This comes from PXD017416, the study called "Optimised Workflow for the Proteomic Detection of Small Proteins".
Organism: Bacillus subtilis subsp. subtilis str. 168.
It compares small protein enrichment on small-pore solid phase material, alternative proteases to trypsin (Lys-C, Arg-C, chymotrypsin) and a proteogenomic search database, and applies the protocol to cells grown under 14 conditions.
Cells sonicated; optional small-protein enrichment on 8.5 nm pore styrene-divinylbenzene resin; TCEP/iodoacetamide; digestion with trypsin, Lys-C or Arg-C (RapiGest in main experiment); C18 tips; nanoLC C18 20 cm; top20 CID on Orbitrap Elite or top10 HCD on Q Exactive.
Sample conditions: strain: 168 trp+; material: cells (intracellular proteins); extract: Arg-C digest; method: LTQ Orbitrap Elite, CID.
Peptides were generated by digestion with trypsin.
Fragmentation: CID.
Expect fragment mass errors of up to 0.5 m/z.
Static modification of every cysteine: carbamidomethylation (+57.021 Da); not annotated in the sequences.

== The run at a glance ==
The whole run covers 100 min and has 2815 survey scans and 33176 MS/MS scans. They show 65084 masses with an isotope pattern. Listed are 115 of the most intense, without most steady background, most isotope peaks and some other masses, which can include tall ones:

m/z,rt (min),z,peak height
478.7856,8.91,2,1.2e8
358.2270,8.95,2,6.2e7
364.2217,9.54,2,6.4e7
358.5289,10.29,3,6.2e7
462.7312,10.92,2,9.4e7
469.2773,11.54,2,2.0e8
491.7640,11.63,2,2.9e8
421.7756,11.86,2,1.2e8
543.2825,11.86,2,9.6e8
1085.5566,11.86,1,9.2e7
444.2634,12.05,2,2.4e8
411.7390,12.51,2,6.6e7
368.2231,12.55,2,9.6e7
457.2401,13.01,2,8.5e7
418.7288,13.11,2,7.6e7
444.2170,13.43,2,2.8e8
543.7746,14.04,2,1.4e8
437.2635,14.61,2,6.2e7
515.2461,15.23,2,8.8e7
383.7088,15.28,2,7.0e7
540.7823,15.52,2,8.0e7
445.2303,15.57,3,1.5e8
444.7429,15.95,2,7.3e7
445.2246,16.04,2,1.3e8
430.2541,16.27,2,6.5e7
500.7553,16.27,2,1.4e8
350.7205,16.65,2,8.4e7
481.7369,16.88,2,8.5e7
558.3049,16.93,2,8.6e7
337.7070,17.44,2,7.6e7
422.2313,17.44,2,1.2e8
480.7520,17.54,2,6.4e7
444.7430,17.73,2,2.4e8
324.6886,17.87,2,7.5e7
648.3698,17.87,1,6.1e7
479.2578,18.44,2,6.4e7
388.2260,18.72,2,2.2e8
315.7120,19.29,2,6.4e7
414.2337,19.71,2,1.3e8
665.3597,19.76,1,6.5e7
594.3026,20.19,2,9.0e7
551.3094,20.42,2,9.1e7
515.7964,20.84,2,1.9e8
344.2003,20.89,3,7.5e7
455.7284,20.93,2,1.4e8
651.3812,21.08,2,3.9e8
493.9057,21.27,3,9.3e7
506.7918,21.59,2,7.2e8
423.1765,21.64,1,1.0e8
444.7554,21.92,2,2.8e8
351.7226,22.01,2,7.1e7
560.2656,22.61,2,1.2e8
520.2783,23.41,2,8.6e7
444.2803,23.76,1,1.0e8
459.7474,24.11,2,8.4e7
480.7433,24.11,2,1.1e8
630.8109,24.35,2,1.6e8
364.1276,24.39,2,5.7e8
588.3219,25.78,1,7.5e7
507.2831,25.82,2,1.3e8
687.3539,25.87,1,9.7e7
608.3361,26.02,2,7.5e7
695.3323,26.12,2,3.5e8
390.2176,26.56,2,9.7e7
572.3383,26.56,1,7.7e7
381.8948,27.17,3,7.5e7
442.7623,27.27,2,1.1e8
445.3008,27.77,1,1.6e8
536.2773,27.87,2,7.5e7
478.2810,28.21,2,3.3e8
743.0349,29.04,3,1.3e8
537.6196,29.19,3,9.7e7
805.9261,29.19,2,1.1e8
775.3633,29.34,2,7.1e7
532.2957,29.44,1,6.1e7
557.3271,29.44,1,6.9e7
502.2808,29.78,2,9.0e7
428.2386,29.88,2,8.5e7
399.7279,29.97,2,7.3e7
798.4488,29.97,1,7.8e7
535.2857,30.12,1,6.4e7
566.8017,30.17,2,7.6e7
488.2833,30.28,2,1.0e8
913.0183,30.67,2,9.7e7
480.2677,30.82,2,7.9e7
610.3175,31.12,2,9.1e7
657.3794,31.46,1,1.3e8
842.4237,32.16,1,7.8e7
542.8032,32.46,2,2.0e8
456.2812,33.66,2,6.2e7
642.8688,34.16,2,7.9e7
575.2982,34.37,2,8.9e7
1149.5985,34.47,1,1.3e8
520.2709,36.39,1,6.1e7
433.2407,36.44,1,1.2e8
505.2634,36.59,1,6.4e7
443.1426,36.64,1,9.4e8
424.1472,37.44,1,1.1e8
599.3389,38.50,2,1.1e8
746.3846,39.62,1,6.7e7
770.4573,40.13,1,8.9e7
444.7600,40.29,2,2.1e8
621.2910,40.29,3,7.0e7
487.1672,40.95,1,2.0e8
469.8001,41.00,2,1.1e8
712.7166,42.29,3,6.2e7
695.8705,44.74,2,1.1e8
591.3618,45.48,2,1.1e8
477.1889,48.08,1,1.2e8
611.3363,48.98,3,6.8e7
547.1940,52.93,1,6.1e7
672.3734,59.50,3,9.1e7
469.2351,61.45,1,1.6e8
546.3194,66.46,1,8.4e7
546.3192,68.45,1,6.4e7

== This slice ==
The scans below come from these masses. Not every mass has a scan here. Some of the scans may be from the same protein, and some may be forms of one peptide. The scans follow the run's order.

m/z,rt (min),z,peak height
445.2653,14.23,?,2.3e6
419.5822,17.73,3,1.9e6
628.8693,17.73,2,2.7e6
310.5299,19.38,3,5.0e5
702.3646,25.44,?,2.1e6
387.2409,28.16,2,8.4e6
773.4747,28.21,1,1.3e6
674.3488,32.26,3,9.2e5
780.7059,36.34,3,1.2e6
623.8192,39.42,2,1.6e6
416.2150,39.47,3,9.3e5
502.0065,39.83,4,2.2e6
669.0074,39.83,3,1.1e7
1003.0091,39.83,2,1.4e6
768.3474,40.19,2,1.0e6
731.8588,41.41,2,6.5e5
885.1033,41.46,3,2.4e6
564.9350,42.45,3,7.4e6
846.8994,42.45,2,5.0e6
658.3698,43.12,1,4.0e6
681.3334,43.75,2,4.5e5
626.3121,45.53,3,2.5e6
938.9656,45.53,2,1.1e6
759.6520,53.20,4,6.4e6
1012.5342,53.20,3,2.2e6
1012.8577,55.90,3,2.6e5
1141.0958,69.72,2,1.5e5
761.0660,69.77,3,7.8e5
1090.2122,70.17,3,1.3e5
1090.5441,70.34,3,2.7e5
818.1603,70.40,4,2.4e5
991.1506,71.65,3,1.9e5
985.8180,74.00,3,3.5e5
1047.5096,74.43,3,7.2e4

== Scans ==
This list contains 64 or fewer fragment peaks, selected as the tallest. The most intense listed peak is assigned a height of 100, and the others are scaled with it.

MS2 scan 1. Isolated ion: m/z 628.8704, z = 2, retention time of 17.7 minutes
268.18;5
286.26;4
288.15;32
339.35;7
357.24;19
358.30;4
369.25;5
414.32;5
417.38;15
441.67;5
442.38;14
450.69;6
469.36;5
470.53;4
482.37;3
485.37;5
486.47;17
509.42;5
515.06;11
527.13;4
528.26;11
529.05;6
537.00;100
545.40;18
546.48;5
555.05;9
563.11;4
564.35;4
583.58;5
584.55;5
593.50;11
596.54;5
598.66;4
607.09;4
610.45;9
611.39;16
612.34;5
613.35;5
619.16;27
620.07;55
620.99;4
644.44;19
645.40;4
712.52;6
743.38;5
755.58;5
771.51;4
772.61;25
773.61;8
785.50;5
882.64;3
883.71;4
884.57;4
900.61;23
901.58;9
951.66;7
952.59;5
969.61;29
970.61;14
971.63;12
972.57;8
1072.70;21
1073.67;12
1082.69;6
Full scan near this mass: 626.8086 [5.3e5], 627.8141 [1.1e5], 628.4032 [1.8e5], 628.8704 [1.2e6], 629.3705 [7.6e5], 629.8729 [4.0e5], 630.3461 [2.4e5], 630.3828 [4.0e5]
Peaks accounted for: 268.18 [b3-H2O] | 286.26 [b3] | 288.15 [y2] | 339.35 [b4-H2O] | 357.24 [b4] | 358.30 [b4 M+1] | 417.38 [y3] | 485.37 [b5] | 486.47 [y8++] | 537.00 [y9++] | 545.40 [y4] | 546.48 [y4 M+1] | 593.50 [y10++] | 613.35 [b6] | 620.07 [prec-H2O++] | 644.44 [y5] | 645.40 [y5 M+1] | 712.52 [b7] | 755.58 [y6-NH3] | 772.61 [y6] | 773.61 [y6 M+1] | 882.64 [y7-H2O] | 900.61 [y7] | 901.58 [y7 M+1] | 951.66 [b9-H2O] | 969.61 [b9] | 970.61 [b9 M+1] | 971.63 [y8] | 972.57 [y8 M+1] | 1072.70 [y9] | 1073.67 [y9 M+1] | 1082.69 [b10]
Best candidate: AITAQQVKELR
Confidence in the match: 0.99

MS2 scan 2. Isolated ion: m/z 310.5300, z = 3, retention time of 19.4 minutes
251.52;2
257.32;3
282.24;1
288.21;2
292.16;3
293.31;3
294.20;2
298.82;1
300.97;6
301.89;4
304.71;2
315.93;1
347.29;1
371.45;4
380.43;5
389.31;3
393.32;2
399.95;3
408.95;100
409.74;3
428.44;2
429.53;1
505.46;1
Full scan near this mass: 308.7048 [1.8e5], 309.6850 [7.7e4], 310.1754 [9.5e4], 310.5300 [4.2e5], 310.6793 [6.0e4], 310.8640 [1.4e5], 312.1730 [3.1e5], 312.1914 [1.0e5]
Peaks accounted for: 288.21 [y2] | 380.43 [y6++] | 389.31 [y3] | 408.95 [y7++]
Best candidate: IGEKITLR
Confidence in the match: 0.99

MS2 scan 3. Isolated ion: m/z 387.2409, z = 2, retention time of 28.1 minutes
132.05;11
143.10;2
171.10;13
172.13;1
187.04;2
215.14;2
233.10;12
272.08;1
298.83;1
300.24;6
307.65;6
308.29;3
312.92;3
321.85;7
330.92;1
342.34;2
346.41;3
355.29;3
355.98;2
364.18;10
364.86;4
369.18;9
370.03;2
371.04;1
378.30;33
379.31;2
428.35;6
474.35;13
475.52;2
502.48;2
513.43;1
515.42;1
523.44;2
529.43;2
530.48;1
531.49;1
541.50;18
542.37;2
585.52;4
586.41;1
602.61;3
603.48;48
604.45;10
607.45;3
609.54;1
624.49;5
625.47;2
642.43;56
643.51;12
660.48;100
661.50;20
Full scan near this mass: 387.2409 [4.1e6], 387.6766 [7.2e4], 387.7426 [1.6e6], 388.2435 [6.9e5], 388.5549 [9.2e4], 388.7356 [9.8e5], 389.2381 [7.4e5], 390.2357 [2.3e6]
Peaks accounted for: 132.05 [y1] | 143.10 [a2] | 171.10 [b2] | 233.10 [y2] | 300.24 [b3] | 346.41 [y3] | 378.30 [prec-H2O++] | 428.35 [b4] | 474.35 [y4] | 475.52 [y4 M+1] | 541.50 [b5] | 542.37 [b5 M+1] | 603.48 [y5] | 604.45 [y5 M+1] | 624.49 [b6-H2O] | 642.43 [b6] | 643.51 [b6 M+1] | 660.48 [y6] | 661.50 [y6 M+1]
Best candidate: IGEKITL
Confidence in the match: 0.99

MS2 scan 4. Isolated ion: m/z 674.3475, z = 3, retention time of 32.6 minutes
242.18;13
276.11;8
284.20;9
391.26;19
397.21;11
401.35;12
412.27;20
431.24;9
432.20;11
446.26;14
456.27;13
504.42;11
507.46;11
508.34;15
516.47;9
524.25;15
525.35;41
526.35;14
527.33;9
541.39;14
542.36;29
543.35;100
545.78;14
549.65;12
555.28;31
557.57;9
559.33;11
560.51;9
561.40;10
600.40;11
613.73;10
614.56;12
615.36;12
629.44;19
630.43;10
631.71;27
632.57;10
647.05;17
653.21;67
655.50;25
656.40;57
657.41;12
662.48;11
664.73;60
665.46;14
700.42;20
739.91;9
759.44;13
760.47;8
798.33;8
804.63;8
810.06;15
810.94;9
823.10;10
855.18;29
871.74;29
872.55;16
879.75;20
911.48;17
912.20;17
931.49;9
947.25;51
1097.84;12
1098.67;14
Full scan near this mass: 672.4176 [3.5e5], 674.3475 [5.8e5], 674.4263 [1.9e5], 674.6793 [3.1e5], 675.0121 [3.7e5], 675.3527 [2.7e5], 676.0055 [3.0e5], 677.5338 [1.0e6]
Peaks accounted for: 401.35 [y3] | 516.47 [y4] | 525.35 [b5-H2O] | 526.35 [b5-H2O M+1] | 543.35 [b5] | 545.78 [y9++] | 629.44 [y5] | 630.43 [y5 M+1] | 631.71 [y11++ or y17+++] | 700.42 [y6] | 739.91 [y13++] | 759.44 [b7] | 760.47 [b7 M+1] | 798.33 [b8-H2O] | 804.63 [y14++] | 855.18 [y15++] | 911.48 [y16++] | 931.49 [b9] | 947.25 [y17++]
Best candidate: KALTETDGDM[+15.9949]DKAIDLLR
Confidence in the match: 0.99

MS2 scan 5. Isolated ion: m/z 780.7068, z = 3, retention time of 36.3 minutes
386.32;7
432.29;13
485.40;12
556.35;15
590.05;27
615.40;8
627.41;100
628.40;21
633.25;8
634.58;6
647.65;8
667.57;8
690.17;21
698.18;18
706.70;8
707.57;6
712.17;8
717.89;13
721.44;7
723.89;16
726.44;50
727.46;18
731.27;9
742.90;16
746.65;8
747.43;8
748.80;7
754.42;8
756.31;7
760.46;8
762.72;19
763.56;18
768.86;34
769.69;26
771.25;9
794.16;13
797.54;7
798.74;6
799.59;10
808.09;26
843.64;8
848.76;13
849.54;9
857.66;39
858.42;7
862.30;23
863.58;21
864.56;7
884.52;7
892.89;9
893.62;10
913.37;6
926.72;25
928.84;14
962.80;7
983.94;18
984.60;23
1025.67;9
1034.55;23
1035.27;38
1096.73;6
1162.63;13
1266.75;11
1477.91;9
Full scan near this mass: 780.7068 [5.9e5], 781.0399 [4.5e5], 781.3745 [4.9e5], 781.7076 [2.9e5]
Peaks accounted for: 386.32 [y3] | 432.29 [y8++ or y12+++] | 485.40 [y4] | 556.35 [y5] | 590.05 [y11++] | 627.41 [y6] | 628.40 [y6 M+1] | 647.65 [y12++] | 690.17 [y19+++] | 723.89 [y20+++] | 726.44 [y7] | 727.46 [y7 M+1] | 742.90 [y21+++] | 797.54 [y15++] | 808.09 [b15++] | 857.66 [b16++] | 862.30 [y16++] | 863.58 [y8] | 864.56 [y8 M+1] | 892.89 [b17++] | 926.72 [y17++] | 928.84 [b18++] | 983.94 [y18++] | 1034.55 [y19++] | 1035.27 [b20++] | 1162.63 [b11]
Best candidate: NGTTDEETAKDIAMHVAAVNPR
Confidence in the match: 0.99

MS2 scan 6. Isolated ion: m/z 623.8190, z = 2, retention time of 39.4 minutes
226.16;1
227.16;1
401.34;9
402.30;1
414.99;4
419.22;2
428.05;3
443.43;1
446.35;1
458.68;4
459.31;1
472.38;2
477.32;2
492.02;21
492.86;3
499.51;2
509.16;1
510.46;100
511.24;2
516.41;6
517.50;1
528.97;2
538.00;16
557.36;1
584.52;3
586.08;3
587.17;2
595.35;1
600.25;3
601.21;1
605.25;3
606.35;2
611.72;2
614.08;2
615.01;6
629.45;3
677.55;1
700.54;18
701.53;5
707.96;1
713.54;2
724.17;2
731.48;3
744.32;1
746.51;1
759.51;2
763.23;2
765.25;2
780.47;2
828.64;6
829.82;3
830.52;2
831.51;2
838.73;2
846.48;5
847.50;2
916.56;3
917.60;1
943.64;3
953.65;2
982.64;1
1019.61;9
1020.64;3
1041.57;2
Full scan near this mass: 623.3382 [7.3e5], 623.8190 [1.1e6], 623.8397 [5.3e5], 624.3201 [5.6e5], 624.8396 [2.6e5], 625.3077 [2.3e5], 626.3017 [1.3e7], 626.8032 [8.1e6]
Against scan 4, this peptide measures about 774.40 Da lighter. Shared peaks include scan 4's y3, y4, y5 and y6.
Peaks accounted for: 401.34 [y3] | 402.30 [y3 M+1] | 419.22 [b4] | 472.38 [y8++] | 516.41 [y4] | 517.50 [y4 M+1] | 538.00 [y9++] | 600.25 [b6-H2O] | 601.21 [b6-H2O M+1] | 615.01 [prec-H2O++] | 629.45 [y5] | 700.54 [y6] | 701.53 [y6 M+1] | 731.48 [b7] | 828.64 [y7] | 829.82 [y7 M+1] | 846.48 [b8] | 847.50 [b8 M+1] | 943.64 [y8]
Best candidate: GDMDKAIDLLR
Confidence in the match: 0.90

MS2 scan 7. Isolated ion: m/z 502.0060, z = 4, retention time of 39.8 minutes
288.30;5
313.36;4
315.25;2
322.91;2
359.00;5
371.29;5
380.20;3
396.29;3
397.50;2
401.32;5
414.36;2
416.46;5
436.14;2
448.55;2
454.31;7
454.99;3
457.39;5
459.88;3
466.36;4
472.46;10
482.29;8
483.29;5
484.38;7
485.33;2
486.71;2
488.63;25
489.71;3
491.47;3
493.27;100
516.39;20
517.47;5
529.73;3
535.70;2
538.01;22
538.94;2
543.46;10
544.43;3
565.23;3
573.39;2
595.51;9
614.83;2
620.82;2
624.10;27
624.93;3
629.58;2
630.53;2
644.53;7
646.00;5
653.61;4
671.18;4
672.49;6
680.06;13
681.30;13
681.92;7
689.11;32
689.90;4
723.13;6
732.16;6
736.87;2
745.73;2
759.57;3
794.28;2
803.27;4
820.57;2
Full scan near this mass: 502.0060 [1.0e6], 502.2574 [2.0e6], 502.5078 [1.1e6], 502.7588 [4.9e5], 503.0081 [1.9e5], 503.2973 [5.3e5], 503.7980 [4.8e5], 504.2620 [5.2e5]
Against scan 4, the neutral mass is about 16.03 Da lighter. Shared peaks include scan 4's b5, b7, y3 and y4. Shifted by that mass, divided by the ion's charge: that scan's y9++ to 538.01.
Peaks accounted for: 288.30 [y2] | 313.36 [b3] | 401.32 [y3] | 472.46 [y8++] | 488.63 [y13+++] | 516.39 [y4] | 517.47 [y4 M+1] | 538.01 [y9++] | 543.46 [b5] | 544.43 [b5 M+1] | 595.51 [y10++] | 624.10 [y11++] | 680.06 [b13-H2O++] | 689.11 [b13++] | 759.57 [b7]
Best candidate: KALTETDGDMDKAIDLLR
Confidence in the match: 0.90

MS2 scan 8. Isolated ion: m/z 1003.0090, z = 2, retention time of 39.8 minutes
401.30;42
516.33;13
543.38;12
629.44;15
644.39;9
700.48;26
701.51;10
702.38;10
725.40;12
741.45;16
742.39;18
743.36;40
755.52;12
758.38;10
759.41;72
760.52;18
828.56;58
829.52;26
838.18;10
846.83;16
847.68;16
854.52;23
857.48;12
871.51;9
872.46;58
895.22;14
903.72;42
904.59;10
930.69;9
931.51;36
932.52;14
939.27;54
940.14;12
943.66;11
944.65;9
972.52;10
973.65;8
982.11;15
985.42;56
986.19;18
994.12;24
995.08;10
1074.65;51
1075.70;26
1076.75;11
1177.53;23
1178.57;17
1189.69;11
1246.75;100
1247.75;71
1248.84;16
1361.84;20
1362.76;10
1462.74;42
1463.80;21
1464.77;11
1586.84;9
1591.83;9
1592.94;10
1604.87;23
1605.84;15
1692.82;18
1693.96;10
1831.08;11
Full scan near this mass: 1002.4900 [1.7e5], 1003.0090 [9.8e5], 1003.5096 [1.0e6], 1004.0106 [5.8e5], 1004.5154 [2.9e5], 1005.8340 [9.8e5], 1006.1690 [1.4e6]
The same neutral mass as scan 7, in a different charge state and at about the same time. Shared peaks include that scan's b5, b7, y3 and y4.
Peaks accounted for: 401.30 [y3] | 516.33 [y4] | 543.38 [b5] | 629.44 [y5] | 644.39 [b6] | 700.48 [y6] | 701.51 [y6 M+1] | 741.45 [b7-H2O] | 742.39 [b7-NH3] | 759.41 [b7] | 760.52 [b7 M+1] | 828.56 [y7] | 829.52 [y7 M+1] | 903.72 [y16++] | 931.51 [b9] | 932.52 [b9 M+1] | 939.27 [y17++] | 943.66 [y8] | 994.12 [prec-H2O++] | 1074.65 [y9] | 1075.70 [y9 M+1] | 1177.53 [b11] | 1178.57 [b11 M+1] | 1189.69 [y10] | 1246.75 [y11] | 1247.75 [y11 M+1] | 1361.84 [y12] | 1362.76 [y12 M+1] | 1462.74 [y13] | 1463.80 [y13 M+1] | 1586.84 [b15-H2O] | 1591.83 [y14] | 1592.94 [y14 M+1] | 1604.87 [b15] | 1605.84 [b15 M+1] | 1692.82 [y15] | 1693.96 [y15 M+1] | 1831.08 [b17]
Best candidate: KALTETDGDMDKAIDLLR
Confidence in the match: 0.99

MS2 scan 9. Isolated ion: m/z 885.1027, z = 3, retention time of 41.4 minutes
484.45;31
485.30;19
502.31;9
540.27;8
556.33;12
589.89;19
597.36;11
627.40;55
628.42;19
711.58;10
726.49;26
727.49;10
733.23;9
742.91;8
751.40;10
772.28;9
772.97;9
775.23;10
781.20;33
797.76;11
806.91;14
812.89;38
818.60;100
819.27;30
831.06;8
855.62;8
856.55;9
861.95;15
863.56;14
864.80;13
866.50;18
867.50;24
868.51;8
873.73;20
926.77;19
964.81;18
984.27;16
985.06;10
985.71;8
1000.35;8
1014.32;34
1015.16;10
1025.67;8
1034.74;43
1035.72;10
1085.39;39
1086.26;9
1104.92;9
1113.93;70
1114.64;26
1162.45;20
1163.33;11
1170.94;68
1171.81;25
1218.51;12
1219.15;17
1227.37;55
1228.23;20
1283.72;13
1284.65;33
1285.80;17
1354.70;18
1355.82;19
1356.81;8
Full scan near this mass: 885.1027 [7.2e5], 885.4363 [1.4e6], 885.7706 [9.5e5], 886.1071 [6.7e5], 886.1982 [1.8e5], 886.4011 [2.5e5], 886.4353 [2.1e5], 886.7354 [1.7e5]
Relative to scan 5, the neutral mass is about 313.19 Da heavier. Shared peaks include that scan's y8, y11++, y15++, y16++, y17++, y18++, y19++ and y21+++. Moved by the same mass, divided by the ion's charge: that scan's b15++ to 964.81 (b18++ here), b16++ to 1014.32 (b19++ here).
Peaks accounted for: 556.33 [y5] | 589.89 [y11++] | 627.40 [y6] | 628.42 [y6 M+1] | 711.58 [y13++] | 726.49 [y7] | 727.49 [y7 M+1] | 742.91 [y21+++] | 781.20 [y22+++] | 797.76 [y15++] | 818.60 [y23+++] | 861.95 [y16++] | 863.56 [y8] | 926.77 [y17++] | 964.81 [b18++] | 984.27 [y18++] | 1014.32 [b19++] | 1034.74 [y19++] | 1085.39 [y20++ or b21++] | 1113.93 [y21++] | 1170.94 [y22++] | 1227.37 [y23++]
Best candidate: TVLNGTTDEETAKDIAMHVAAVNPR
Confidence in the match: 0.90

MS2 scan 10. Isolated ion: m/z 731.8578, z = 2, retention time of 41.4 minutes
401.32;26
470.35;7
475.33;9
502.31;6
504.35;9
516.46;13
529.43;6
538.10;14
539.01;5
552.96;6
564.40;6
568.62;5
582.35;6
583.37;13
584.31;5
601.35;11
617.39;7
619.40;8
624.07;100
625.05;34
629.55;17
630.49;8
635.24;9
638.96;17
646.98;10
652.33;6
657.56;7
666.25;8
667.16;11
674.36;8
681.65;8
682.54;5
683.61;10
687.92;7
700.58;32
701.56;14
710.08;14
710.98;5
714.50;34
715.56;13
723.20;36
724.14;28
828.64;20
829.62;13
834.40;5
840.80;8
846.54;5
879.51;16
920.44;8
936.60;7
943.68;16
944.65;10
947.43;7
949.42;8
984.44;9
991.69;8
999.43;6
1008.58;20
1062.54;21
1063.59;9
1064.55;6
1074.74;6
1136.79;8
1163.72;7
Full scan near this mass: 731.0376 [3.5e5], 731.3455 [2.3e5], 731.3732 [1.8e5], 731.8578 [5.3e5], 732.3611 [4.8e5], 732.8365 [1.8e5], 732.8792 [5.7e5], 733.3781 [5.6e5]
Compared with scan 6, the neutral mass is about 216.08 Da heavier. Recurring here: scan 6's y3, y4, y5, y6, y7, y8 and y9++. Moved by the same mass: scan 6's b4 to 635.24 (b6 here), b7 to 947.43 (b9 here), b8 to 1062.54 (b10 here).
Peaks accounted for: 401.32 [y3] | 502.31 [b5-H2O] | 516.46 [y4] | 538.10 [y9++] | 617.39 [b6-H2O] | 624.07 [y11++] | 629.55 [y5] | 630.49 [y5 M+1] | 635.24 [b6] | 681.65 [y12++] | 700.58 [y6] | 701.56 [y6 M+1] | 723.20 [prec-H2O++] | 828.64 [y7] | 829.62 [y7 M+1] | 834.40 [b8] | 943.68 [y8] | 944.65 [y8 M+1] | 947.43 [b9] | 1062.54 [b10] | 1063.59 [b10 M+1] | 1074.74 [y9]
Best candidate: TDGDMDKAIDLLR
Confidence in the match: 0.99

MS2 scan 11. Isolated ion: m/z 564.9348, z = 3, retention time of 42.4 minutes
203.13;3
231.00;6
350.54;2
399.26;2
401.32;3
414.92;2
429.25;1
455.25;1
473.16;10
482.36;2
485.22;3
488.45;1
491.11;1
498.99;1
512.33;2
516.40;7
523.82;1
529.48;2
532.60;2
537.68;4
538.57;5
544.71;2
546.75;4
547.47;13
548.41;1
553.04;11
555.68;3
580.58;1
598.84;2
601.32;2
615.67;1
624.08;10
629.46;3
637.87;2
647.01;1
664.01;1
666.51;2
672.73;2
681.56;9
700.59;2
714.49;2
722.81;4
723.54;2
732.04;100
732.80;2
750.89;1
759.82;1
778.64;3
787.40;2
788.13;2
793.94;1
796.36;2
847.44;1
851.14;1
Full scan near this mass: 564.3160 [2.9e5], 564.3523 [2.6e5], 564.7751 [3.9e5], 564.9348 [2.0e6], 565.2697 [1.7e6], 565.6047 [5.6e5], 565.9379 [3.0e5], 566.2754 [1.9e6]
Against scan 10, the neutral mass is about 230.08 Da heavier. Shared peaks include scan 10's y3, y4, y5, y6, y11++ and y12++.
Peaks accounted for: 203.13 [a2] | 231.00 [b2] | 401.32 [y3] | 516.40 [y4] | 624.08 [y11++] | 629.46 [y5] | 681.56 [y12++] | 700.59 [y6] | 732.04 [y13++] | 787.40 [y14-H2O++] | 796.36 [y14++]
Best candidate: TETDGDMDKAIDLLR
Confidence in the match: 0.90

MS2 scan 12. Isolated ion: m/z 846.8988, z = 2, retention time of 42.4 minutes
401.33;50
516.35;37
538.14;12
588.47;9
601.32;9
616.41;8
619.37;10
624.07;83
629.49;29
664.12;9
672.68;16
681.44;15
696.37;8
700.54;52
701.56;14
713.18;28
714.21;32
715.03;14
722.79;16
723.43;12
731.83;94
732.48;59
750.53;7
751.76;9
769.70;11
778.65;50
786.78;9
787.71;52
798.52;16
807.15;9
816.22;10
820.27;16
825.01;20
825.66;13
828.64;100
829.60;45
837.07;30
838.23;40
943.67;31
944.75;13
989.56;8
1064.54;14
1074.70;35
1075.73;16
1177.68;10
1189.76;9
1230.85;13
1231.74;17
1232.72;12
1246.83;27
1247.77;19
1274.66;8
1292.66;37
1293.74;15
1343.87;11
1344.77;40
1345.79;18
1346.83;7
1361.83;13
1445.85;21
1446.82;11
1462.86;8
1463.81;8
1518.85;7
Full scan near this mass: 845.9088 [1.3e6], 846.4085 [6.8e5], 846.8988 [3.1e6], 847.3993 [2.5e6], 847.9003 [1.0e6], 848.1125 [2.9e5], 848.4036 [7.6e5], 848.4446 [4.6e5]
Same neutral mass as scan 11, at another charge and at about the same time. The peaks in common include that scan's y3, y4, y5, y6, y11++, y12++ and y13++.
Peaks accounted for: 401.33 [y3] | 516.35 [y4] | 538.14 [y9++] | 601.32 [b6-H2O] | 619.37 [b6] | 624.07 [y11++] | 629.49 [y5] | 681.44 [y12++] | 700.54 [y6] | 701.56 [y6 M+1] | 731.83 [y13++] | 750.53 [b7] | 828.64 [y7] | 829.60 [y7 M+1] | 838.23 [prec-H2O++] | 943.67 [y8] | 944.75 [y8 M+1] | 1064.54 [b10] | 1074.70 [y9] | 1075.73 [y9 M+1] | 1177.68 [b11] | 1189.76 [y10] | 1246.83 [y11] | 1247.77 [y11 M+1] | 1274.66 [b12-H2O] | 1292.66 [b12] | 1293.74 [b12 M+1] | 1344.77 [y12-NH3] | 1345.79 [y12-NH3 M+1] | 1361.83 [y12] | 1462.86 [y13] | 1463.81 [y13 M+1] | 1518.85 [b14]
Best candidate: TETDGDMDKAIDLLR
Confidence in the match: 0.90

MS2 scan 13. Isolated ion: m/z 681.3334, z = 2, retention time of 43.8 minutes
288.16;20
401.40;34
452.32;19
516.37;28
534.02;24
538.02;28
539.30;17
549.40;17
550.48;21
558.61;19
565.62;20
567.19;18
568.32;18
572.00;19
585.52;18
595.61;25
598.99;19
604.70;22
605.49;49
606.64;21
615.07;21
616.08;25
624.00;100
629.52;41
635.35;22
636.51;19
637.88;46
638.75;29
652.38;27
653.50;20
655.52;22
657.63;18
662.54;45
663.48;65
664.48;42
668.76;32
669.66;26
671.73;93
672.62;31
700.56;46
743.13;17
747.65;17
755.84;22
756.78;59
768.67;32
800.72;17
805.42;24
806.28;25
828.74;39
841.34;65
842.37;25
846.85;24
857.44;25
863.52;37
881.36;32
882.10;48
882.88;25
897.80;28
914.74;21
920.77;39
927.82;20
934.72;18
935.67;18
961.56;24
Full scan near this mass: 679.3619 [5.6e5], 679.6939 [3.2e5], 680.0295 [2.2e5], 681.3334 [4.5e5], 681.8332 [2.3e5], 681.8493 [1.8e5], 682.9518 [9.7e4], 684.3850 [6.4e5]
Relative to scan 10, the neutral mass is about 101.05 Da lighter. The peaks in common include scan 10's y3, y4, y5, y6, y7 and y11++. Shifted by that mass: scan 10's b10 to 961.56 (b9 here).
Peaks accounted for: 288.16 [b3] | 401.40 [y3] | 516.37 [y4] | 538.02 [y9++ or b10++] | 595.61 [y10++] | 624.00 [y11++] | 629.52 [y5] | 700.56 [y6] | 828.74 [y7] | 961.56 [b9]
Best candidate: DGDMDKAIDLLR
Confidence in the match: 0.99

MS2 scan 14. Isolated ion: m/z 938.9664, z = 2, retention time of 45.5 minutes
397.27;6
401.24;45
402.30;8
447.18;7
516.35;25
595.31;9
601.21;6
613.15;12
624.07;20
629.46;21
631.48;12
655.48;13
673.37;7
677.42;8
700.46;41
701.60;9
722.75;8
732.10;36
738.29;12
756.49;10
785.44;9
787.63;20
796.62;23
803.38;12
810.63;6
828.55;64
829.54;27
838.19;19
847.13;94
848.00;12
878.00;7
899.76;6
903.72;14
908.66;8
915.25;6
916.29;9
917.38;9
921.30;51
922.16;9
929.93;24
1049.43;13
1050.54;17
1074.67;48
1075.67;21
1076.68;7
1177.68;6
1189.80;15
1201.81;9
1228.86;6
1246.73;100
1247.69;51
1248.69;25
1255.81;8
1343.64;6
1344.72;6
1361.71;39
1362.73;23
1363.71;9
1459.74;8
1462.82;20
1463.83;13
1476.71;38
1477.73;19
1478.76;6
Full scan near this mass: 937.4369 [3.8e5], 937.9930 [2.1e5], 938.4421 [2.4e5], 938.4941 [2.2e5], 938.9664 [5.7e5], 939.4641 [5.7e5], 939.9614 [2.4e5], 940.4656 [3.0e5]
Compared with scan 7, this peptide measures about 128.08 Da lighter. Shared peaks include that scan's y3, y10++ and y11++. Moved by the same mass: that scan's b7 to 631.48 (b6 here).
Peaks accounted for: 397.27 [b4-H2O] | 401.24 [y3] | 402.30 [y3 M+1] | 516.35 [b5 or y4] | 595.31 [y10++] | 624.07 [y11++] | 629.46 [y5] | 631.48 [b6] | 700.46 [y6] | 701.60 [y6 M+1] | 732.10 [y13++] | 785.44 [b8-H2O] | 787.63 [y14-H2O++] | 796.62 [y14++] | 803.38 [b8] | 810.63 [y7-H2O] | 828.55 [y7] | 829.54 [y7 M+1] | 847.13 [y15++] | 903.72 [y16++] | 929.93 [prec-H2O++] | 1049.43 [b10] | 1074.67 [y9] | 1075.67 [y9 M+1] | 1177.68 [b11] | 1189.80 [y10] | 1246.73 [y11] | 1247.69 [y11 M+1] | 1361.71 [y12] | 1362.73 [y12 M+1] | 1459.74 [b14-NH3] | 1462.82 [y13] | 1463.83 [y13 M+1] | 1476.71 [b14] | 1477.73 [b14 M+1]
Best candidate: ALTETDGDMDKAIDLLR
Confidence in the match: 0.99

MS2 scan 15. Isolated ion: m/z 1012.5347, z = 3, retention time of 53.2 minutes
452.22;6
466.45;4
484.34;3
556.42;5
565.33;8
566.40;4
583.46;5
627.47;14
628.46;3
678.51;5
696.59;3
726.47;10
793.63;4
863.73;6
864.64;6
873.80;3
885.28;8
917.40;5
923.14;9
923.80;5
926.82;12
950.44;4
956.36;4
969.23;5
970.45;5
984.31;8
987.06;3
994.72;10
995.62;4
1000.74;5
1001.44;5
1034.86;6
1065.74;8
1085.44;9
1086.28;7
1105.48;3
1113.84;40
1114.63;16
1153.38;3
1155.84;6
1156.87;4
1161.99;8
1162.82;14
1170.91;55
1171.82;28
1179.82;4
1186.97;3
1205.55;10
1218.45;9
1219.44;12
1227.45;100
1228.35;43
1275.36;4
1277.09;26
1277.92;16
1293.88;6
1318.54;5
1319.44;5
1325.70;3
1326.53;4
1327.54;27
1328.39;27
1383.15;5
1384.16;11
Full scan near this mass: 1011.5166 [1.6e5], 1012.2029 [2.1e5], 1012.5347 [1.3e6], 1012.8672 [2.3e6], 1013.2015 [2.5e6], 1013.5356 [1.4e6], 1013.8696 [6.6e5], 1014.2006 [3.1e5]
Relative to scan 9, this peptide measures about 382.30 Da heavier. The peaks in common include scan 9's y6, y7, y17++, y18++, y19++, y21++, y22++ and y23++. Moved by the same mass, divided by the ion's charge: scan 9's b18++ to 1155.84 (b22++ here), b19++ to 1205.55 (b23++ here).
Peaks accounted for: 466.45 [b5-H2O] | 484.34 [b5] | 556.42 [y5] | 583.46 [b6] | 627.47 [y6] | 628.46 [y6 M+1] | 678.51 [b7-H2O] | 696.59 [b7] | 726.47 [y7] | 793.63 [b8-NH3] | 923.14 [y26+++] | 926.82 [y17++] | 984.31 [y18++] | 994.72 [y9] | 995.62 [y9 M+1] | 1034.86 [y19++] | 1065.74 [y10] | 1085.44 [y20++] | 1113.84 [y21++] | 1155.84 [b22++] | 1170.91 [y22++] | 1205.55 [b23++] | 1218.45 [y23-H2O++] | 1227.45 [y23++] | 1277.09 [y24++] | 1293.88 [y12] | 1327.54 [y25++] | 1384.16 [y26++]
Best candidate: IGVLTVLNGTTDEETAKDIAMHVAAVNPR
Confidence in the match: 0.99

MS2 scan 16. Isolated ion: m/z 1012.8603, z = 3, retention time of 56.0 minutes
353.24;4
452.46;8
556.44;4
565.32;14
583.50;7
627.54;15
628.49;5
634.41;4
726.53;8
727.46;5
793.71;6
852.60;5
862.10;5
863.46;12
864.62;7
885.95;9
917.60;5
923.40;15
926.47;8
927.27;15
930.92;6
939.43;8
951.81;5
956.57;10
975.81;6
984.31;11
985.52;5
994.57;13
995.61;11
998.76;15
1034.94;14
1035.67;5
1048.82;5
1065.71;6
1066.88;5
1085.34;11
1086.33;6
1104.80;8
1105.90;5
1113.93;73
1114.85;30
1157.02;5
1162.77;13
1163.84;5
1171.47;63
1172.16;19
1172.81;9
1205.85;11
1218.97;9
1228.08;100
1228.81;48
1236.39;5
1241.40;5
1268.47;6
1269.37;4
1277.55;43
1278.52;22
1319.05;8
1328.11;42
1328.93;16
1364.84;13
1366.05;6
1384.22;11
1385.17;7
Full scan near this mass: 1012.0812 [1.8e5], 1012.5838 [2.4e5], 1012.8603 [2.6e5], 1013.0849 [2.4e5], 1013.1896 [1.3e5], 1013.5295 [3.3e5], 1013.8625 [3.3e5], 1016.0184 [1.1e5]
Peaks accounted for: 556.44 [y5] | 565.32 [b6-H2O] | 583.50 [b6] | 627.54 [y6] | 628.49 [y6 M+1] | 726.53 [y7] | 862.10 [y16++] | 863.46 [y8] | 864.62 [y8 M+1] | 923.40 [y26+++] | 926.47 [y17++] | 956.57 [y27+++] | 984.31 [y18++] | 994.57 [y9] | 1034.94 [y19++] | 1065.71 [y10] | 1085.34 [y20++] | 1113.93 [y21++] | 1171.47 [y22++] | 1205.85 [b23++] | 1228.08 [y23++] | 1241.40 [b24++] | 1277.55 [y24++] | 1328.11 [y25++] | 1384.22 [y26++]
Best candidate: IGVLTVLN[+0.9840]GTTDEETAKDIAMHVAAVNPR
Confidence in the match: 0.40

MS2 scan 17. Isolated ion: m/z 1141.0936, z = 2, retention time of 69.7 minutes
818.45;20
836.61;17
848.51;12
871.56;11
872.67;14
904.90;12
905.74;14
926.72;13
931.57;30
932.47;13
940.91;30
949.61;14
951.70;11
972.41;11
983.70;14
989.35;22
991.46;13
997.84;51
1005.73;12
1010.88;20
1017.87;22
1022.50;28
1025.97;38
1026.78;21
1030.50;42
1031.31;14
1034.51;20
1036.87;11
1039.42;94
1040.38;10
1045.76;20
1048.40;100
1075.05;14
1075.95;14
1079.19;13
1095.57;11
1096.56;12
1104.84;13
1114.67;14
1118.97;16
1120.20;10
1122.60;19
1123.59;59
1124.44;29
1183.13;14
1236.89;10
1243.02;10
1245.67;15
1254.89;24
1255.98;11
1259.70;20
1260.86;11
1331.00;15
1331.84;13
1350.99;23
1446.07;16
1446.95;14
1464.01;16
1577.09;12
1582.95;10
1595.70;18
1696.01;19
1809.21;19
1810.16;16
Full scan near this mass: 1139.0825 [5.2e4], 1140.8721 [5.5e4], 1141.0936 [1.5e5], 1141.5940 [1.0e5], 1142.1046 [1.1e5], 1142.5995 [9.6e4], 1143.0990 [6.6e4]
Peaks accounted for: 818.45 [b7] | 836.61 [y8] | 931.57 [b8] | 932.47 [b8 M+1] | 940.91 [b17++] | 951.70 [y9] | 991.46 [y18++] | 997.84 [b18++] | 1022.50 [y10] | 1045.76 [b9] | 1048.40 [b19++] | 1236.89 [y12] | 1259.70 [b11] | 1260.86 [b11 M+1] | 1331.00 [b12] | 1331.84 [b12 M+1] | 1350.99 [y13] | 1464.01 [y14] | 1577.09 [y15] | 1582.95 [b14] | 1696.01 [b15] | 1809.21 [b16] | 1810.16 [b16 M+1]
Best candidate: NEGFKELLNTLADHLLANTPA
Confidence in the match: 0.99

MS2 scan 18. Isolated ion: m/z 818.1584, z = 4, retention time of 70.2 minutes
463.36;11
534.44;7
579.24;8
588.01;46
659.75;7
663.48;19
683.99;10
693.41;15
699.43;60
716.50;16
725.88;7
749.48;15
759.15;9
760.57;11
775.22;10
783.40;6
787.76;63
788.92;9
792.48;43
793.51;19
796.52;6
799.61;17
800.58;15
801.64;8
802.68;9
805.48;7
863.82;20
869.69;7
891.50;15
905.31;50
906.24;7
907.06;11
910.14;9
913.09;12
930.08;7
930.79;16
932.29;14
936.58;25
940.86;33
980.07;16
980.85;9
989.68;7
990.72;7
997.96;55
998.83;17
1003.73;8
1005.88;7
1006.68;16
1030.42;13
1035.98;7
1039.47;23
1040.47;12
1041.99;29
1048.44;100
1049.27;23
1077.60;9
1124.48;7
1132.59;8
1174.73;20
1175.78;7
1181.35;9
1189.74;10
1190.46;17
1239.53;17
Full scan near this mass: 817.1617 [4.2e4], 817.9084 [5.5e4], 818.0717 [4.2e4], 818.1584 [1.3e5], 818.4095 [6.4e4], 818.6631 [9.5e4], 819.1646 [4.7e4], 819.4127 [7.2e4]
Relative to scan 17, the neutral mass is about 988.43 Da heavier. Recurring here: that scan's b17++, b18++ and b19++.
Peaks accounted for: 463.36 [y4] | 534.44 [y5] | 588.01 [y11++] | 663.48 [y6] | 787.76 [y15++] | 792.48 [y7] | 793.51 [y7 M+1] | 891.50 [y8] | 905.31 [b16++] | 940.86 [b17++] | 997.96 [b18++] | 1005.88 [y19++] | 1006.68 [y9] | 1048.44 [b19++] | 1077.60 [y10] | 1132.59 [b21++] | 1174.73 [y11] | 1175.78 [y11 M+1] | 1181.35 [b22-H2O++] | 1190.46 [b22++]
Best candidate: N[+0.9840]EGFKELLNTLADHLLANTPADVEEAMGQK
Confidence in the match: 0.50
Alternatives: NEGFKELLN[+0.9840]TLADHLLANTPADVEEAMGQK, 0.15; NEGFKELLNTLADHLLAN[+0.9840]TPADVEEAMGQK, 0.15
These differ only in where the modification sits.

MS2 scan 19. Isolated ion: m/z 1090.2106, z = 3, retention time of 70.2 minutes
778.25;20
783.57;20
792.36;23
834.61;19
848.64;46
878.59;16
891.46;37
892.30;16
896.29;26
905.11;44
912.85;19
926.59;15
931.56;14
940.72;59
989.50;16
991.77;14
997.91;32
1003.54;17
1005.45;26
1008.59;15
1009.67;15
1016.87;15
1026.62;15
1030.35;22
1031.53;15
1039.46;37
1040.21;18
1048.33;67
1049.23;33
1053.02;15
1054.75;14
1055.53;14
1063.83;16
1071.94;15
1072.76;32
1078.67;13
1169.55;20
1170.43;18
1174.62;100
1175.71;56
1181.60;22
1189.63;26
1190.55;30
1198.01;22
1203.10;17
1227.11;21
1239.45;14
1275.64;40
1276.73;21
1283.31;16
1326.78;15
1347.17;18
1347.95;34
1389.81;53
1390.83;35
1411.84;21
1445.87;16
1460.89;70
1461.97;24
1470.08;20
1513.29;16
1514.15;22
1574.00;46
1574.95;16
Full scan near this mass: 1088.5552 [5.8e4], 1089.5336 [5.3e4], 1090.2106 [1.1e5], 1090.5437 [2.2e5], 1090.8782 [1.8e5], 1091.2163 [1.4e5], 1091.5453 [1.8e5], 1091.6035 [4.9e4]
Against scan 17, the neutral mass is about 987.44 Da heavier. Shared peaks include that scan's b8, b17++, b18++ and b19++.
Peaks accounted for: 792.36 [y7] | 848.64 [b15++] | 891.46 [y8] | 892.30 [y8 M+1] | 905.11 [b16++] | 912.85 [y17++ or b25+++] | 931.56 [b8] | 940.72 [b17++] | 997.91 [b18++] | 1005.45 [y19++] | 1048.33 [b19++] | 1169.55 [y22++] | 1174.62 [y11] | 1175.71 [y11 M+1] | 1189.63 [b22++] | 1239.45 [b23++] | 1275.64 [y12] | 1276.73 [y12 M+1] | 1347.17 [y25++] | 1389.81 [y13] | 1390.83 [y13 M+1] | 1445.87 [b13] | 1460.89 [y14] | 1461.97 [y14 M+1] | 1513.29 [y28++] | 1574.00 [y15] | 1574.95 [y15 M+1]
Best candidate: NEGFKELLNTLADHLLANTPADVEEAMGQK
Confidence in the match: 0.90

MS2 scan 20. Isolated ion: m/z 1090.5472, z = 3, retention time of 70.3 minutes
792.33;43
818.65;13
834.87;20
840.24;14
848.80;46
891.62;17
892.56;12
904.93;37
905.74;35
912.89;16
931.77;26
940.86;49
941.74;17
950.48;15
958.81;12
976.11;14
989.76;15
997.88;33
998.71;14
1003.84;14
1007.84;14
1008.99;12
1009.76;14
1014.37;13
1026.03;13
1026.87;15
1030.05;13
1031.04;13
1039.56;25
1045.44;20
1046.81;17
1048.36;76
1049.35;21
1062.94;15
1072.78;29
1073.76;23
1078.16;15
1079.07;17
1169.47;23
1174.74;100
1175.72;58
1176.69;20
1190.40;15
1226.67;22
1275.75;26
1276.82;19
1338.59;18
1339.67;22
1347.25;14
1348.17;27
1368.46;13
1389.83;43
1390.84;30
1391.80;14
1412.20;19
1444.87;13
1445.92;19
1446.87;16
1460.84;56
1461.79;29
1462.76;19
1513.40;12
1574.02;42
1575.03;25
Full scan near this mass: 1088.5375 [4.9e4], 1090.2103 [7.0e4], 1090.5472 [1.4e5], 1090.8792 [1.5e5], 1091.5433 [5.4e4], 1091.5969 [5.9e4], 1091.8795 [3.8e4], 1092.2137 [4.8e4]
Peaks accounted for: 792.33 [b14++] | 818.65 [b7] | 848.80 [b15++] | 891.62 [y8] | 892.56 [y8 M+1] | 904.93 [b16++] | 912.89 [y17++ or b25+++] | 931.77 [b17-H2O++ or b8] | 940.86 [b17++] | 997.88 [b18++] | 1048.36 [b19++] | 1174.74 [y11] | 1175.72 [y11 M+1] | 1275.75 [y12] | 1276.82 [y12 M+1] | 1347.25 [y25++] | 1368.46 [b25++] | 1389.83 [y13] | 1390.84 [y13 M+1] | 1445.92 [b13] | 1446.87 [b13 M+1] | 1460.84 [y14] | 1461.79 [y14 M+1] | 1513.40 [y28++] | 1574.02 [y15] | 1575.03 [y15 M+1]
Best candidate: NEGFKELLNTLADHLLANTPADVEEAMGQK at M+1
Confidence in the match: 0.55
Alternatives: NEGFKELLNTLADHLLAN[+0.9840]TPADVEEAMGQK, 0.15; NEGFKELLN[+0.9840]TLADHLLANTPADVEEAMGQK, 0.10

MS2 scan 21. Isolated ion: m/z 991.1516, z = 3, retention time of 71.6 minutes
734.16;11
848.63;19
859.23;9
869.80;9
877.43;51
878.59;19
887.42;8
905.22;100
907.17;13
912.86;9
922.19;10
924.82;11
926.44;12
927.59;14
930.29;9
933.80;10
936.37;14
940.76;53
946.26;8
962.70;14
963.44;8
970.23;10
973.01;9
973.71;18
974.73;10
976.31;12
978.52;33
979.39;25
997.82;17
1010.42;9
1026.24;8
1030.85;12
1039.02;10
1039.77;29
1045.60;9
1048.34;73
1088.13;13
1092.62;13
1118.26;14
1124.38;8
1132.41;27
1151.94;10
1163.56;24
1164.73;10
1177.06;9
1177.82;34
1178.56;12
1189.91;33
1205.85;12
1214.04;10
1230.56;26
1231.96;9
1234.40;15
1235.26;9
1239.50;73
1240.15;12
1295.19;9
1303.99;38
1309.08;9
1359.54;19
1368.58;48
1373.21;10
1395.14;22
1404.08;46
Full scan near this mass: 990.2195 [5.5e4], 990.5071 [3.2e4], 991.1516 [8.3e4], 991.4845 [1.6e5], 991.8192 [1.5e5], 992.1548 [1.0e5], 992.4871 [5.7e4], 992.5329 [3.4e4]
Relative to scan 19, the neutral mass is about 297.18 Da lighter. Shared peaks include scan 19's b16++, b17++, b18++, b19++, b22++ and b23++. Shifted by that mass: that scan's y11 to 877.43 (y8 here), y12 to 978.52 (y9 here), y13 to 1092.62 (y10 here), y14 to 1163.56 (y11 here).
Peaks accounted for: 877.43 [y8] | 878.59 [y8 M+1] | 905.22 [b16++] | 940.76 [b17++] | 978.52 [y9] | 979.39 [y9 M+1] | 997.82 [b18++] | 1045.60 [b9] | 1048.34 [b19++] | 1092.62 [y10] | 1132.41 [b21++] | 1163.56 [y11] | 1164.73 [y11 M+1] | 1189.91 [b22++] | 1239.50 [b23++] | 1303.99 [b24++] | 1368.58 [b25++] | 1404.08 [b26++]
Best candidate: NEGFKELLNTLADHLLANTPADVEEAM[+15.9949]
Confidence in the match: 0.90

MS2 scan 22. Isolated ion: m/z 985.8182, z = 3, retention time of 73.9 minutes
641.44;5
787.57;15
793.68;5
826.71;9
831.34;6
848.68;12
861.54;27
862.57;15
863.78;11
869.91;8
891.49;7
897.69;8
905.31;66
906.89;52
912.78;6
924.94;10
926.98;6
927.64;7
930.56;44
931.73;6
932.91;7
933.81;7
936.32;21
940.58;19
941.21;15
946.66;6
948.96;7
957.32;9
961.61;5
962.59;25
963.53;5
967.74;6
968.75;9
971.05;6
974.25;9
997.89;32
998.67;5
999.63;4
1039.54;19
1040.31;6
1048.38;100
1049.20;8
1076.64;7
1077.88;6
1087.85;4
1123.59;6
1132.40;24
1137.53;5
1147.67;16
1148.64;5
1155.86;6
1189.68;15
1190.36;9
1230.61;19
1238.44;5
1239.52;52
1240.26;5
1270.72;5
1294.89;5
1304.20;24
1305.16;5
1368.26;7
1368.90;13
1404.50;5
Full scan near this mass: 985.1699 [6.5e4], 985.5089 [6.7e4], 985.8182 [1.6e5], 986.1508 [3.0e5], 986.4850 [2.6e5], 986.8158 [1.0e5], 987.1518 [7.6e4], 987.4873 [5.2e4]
Relative to scan 21, this peptide measures about 16.00 Da lighter. Shared peaks include that scan's b17++, b18++, b19++, b21++, b22++, b23++ and b25++. Shifted by that mass: that scan's y8 to 861.54, y9 to 962.59, y10 to 1076.64, y11 to 1147.67.
Peaks accounted for: 826.71 [b23+++] | 848.68 [b15++] | 861.54 [y8] | 862.57 [y8 M+1] | 869.91 [b24+++] | 936.32 [b26+++] | 940.58 [b17++] | 962.59 [y9] | 963.53 [y9 M+1] | 997.89 [b18++] | 1048.38 [b19++] | 1076.64 [y10] | 1132.40 [b21++] | 1147.67 [y11] | 1148.64 [y11 M+1] | 1189.68 [b22++] | 1230.61 [b23-H2O++ or b23-NH3++] | 1239.52 [b23++] | 1368.26 [b25++]
Best candidate: NEGFKELLNTLADHLLANTPADVEEAM
Confidence in the match: 0.90

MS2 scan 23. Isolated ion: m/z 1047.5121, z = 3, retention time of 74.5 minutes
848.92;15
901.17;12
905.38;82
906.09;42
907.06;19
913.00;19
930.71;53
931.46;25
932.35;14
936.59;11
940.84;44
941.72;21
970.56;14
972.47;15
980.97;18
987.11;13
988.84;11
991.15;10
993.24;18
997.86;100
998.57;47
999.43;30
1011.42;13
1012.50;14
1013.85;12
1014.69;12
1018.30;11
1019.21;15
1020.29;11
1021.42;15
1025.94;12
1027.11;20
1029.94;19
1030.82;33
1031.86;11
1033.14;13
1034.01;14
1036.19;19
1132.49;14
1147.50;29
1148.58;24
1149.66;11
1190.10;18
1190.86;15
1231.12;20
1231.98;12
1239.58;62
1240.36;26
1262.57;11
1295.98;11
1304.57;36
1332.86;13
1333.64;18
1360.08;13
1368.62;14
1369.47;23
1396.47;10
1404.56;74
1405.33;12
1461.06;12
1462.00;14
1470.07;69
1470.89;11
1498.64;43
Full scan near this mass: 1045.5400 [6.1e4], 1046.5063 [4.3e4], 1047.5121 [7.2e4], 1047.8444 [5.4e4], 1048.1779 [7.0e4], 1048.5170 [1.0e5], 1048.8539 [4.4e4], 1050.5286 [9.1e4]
Peaks accounted for: 905.38 [b16++] | 906.09 [y17++] | 940.84 [b17++] | 997.86 [b18++ or y19++] | 1147.50 [y11] | 1148.58 [y11 M+1] | 1239.58 [b23++]
Best candidate: NEGFKELLNTLADHLLANTPADVEEAMGQ
Confidence in the match: 0.30

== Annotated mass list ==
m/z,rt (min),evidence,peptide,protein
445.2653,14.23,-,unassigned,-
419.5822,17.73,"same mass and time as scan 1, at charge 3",AITAQQVKELR,tsf
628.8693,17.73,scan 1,AITAQQVKELR,tsf
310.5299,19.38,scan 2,IGEKITLR,tsf
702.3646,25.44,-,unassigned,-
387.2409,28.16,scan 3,IGEKITL,tsf
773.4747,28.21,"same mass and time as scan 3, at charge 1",IGEKITL,tsf
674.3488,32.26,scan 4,KALTETDGDM[+15.9949]DKAIDLLR,tsf
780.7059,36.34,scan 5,NGTTDEETAKDIAMHVAAVNPR,tsf
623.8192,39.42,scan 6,GDMDKAIDLLR,tsf
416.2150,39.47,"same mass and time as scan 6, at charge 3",GDMDKAIDLLR,tsf
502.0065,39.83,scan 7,KALTETDGDMDKAIDLLR,tsf
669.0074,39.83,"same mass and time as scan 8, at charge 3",KALTETDGDMDKAIDLLR,tsf
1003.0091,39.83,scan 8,KALTETDGDMDKAIDLLR,tsf
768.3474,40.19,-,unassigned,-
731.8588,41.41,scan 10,TDGDMDKAIDLLR,tsf
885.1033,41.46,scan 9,TVLNGTTDEETAKDIAMHVAAVNPR,tsf
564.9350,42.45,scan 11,TETDGDMDKAIDLLR,tsf
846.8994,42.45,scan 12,TETDGDMDKAIDLLR,tsf
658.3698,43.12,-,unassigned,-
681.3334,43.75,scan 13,DGDMDKAIDLLR,tsf
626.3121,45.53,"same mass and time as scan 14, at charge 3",ALTETDGDMDKAIDLLR,tsf
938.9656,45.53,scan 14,ALTETDGDMDKAIDLLR,tsf
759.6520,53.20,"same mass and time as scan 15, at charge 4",IGVLTVLNGTTDEETAKDIAMHVAAVNPR,tsf
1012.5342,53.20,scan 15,IGVLTVLNGTTDEETAKDIAMHVAAVNPR,tsf
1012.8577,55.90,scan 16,IGVLTVLN[+0.9840]GTTDEETAKDIAMHVAAVNPR (only a guess),"tsf, if the peptide is right"
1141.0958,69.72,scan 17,NEGFKELLNTLADHLLANTPA,tsf
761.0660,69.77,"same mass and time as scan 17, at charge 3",NEGFKELLNTLADHLLANTPA,tsf
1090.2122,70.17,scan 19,NEGFKELLNTLADHLLANTPADVEEAMGQK,tsf
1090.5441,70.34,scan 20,NEGFKELLNTLADHLLANTPADVEEAMGQK at M+1 (uncertain),"tsf, if the peptide is right"
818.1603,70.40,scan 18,N[+0.9840]EGFKELLNTLADHLLANTPADVEEAMGQK (site uncertain),tsf
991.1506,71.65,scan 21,NEGFKELLNTLADHLLANTPADVEEAM[+15.9949],tsf
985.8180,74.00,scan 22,NEGFKELLNTLADHLLANTPADVEEAM,tsf
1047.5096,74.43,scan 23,NEGFKELLNTLADHLLANTPADVEEAMGQ (only a guess),"tsf, if the peptide is right"

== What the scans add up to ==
- Scans 1, 2, 3, 4, 5, 6, 7, 8, 9, 10, 11, 12, 13, 14, 15, 17, 18, 19, 21 and 22: 15 peptides of Elongation factor Ts (tsf, P80700). These scans cover residues 2-12, 24-41, 85-114, 132-139 and 162-190 of its 293 residues. Scans 16, 20 and 23 may belong here too.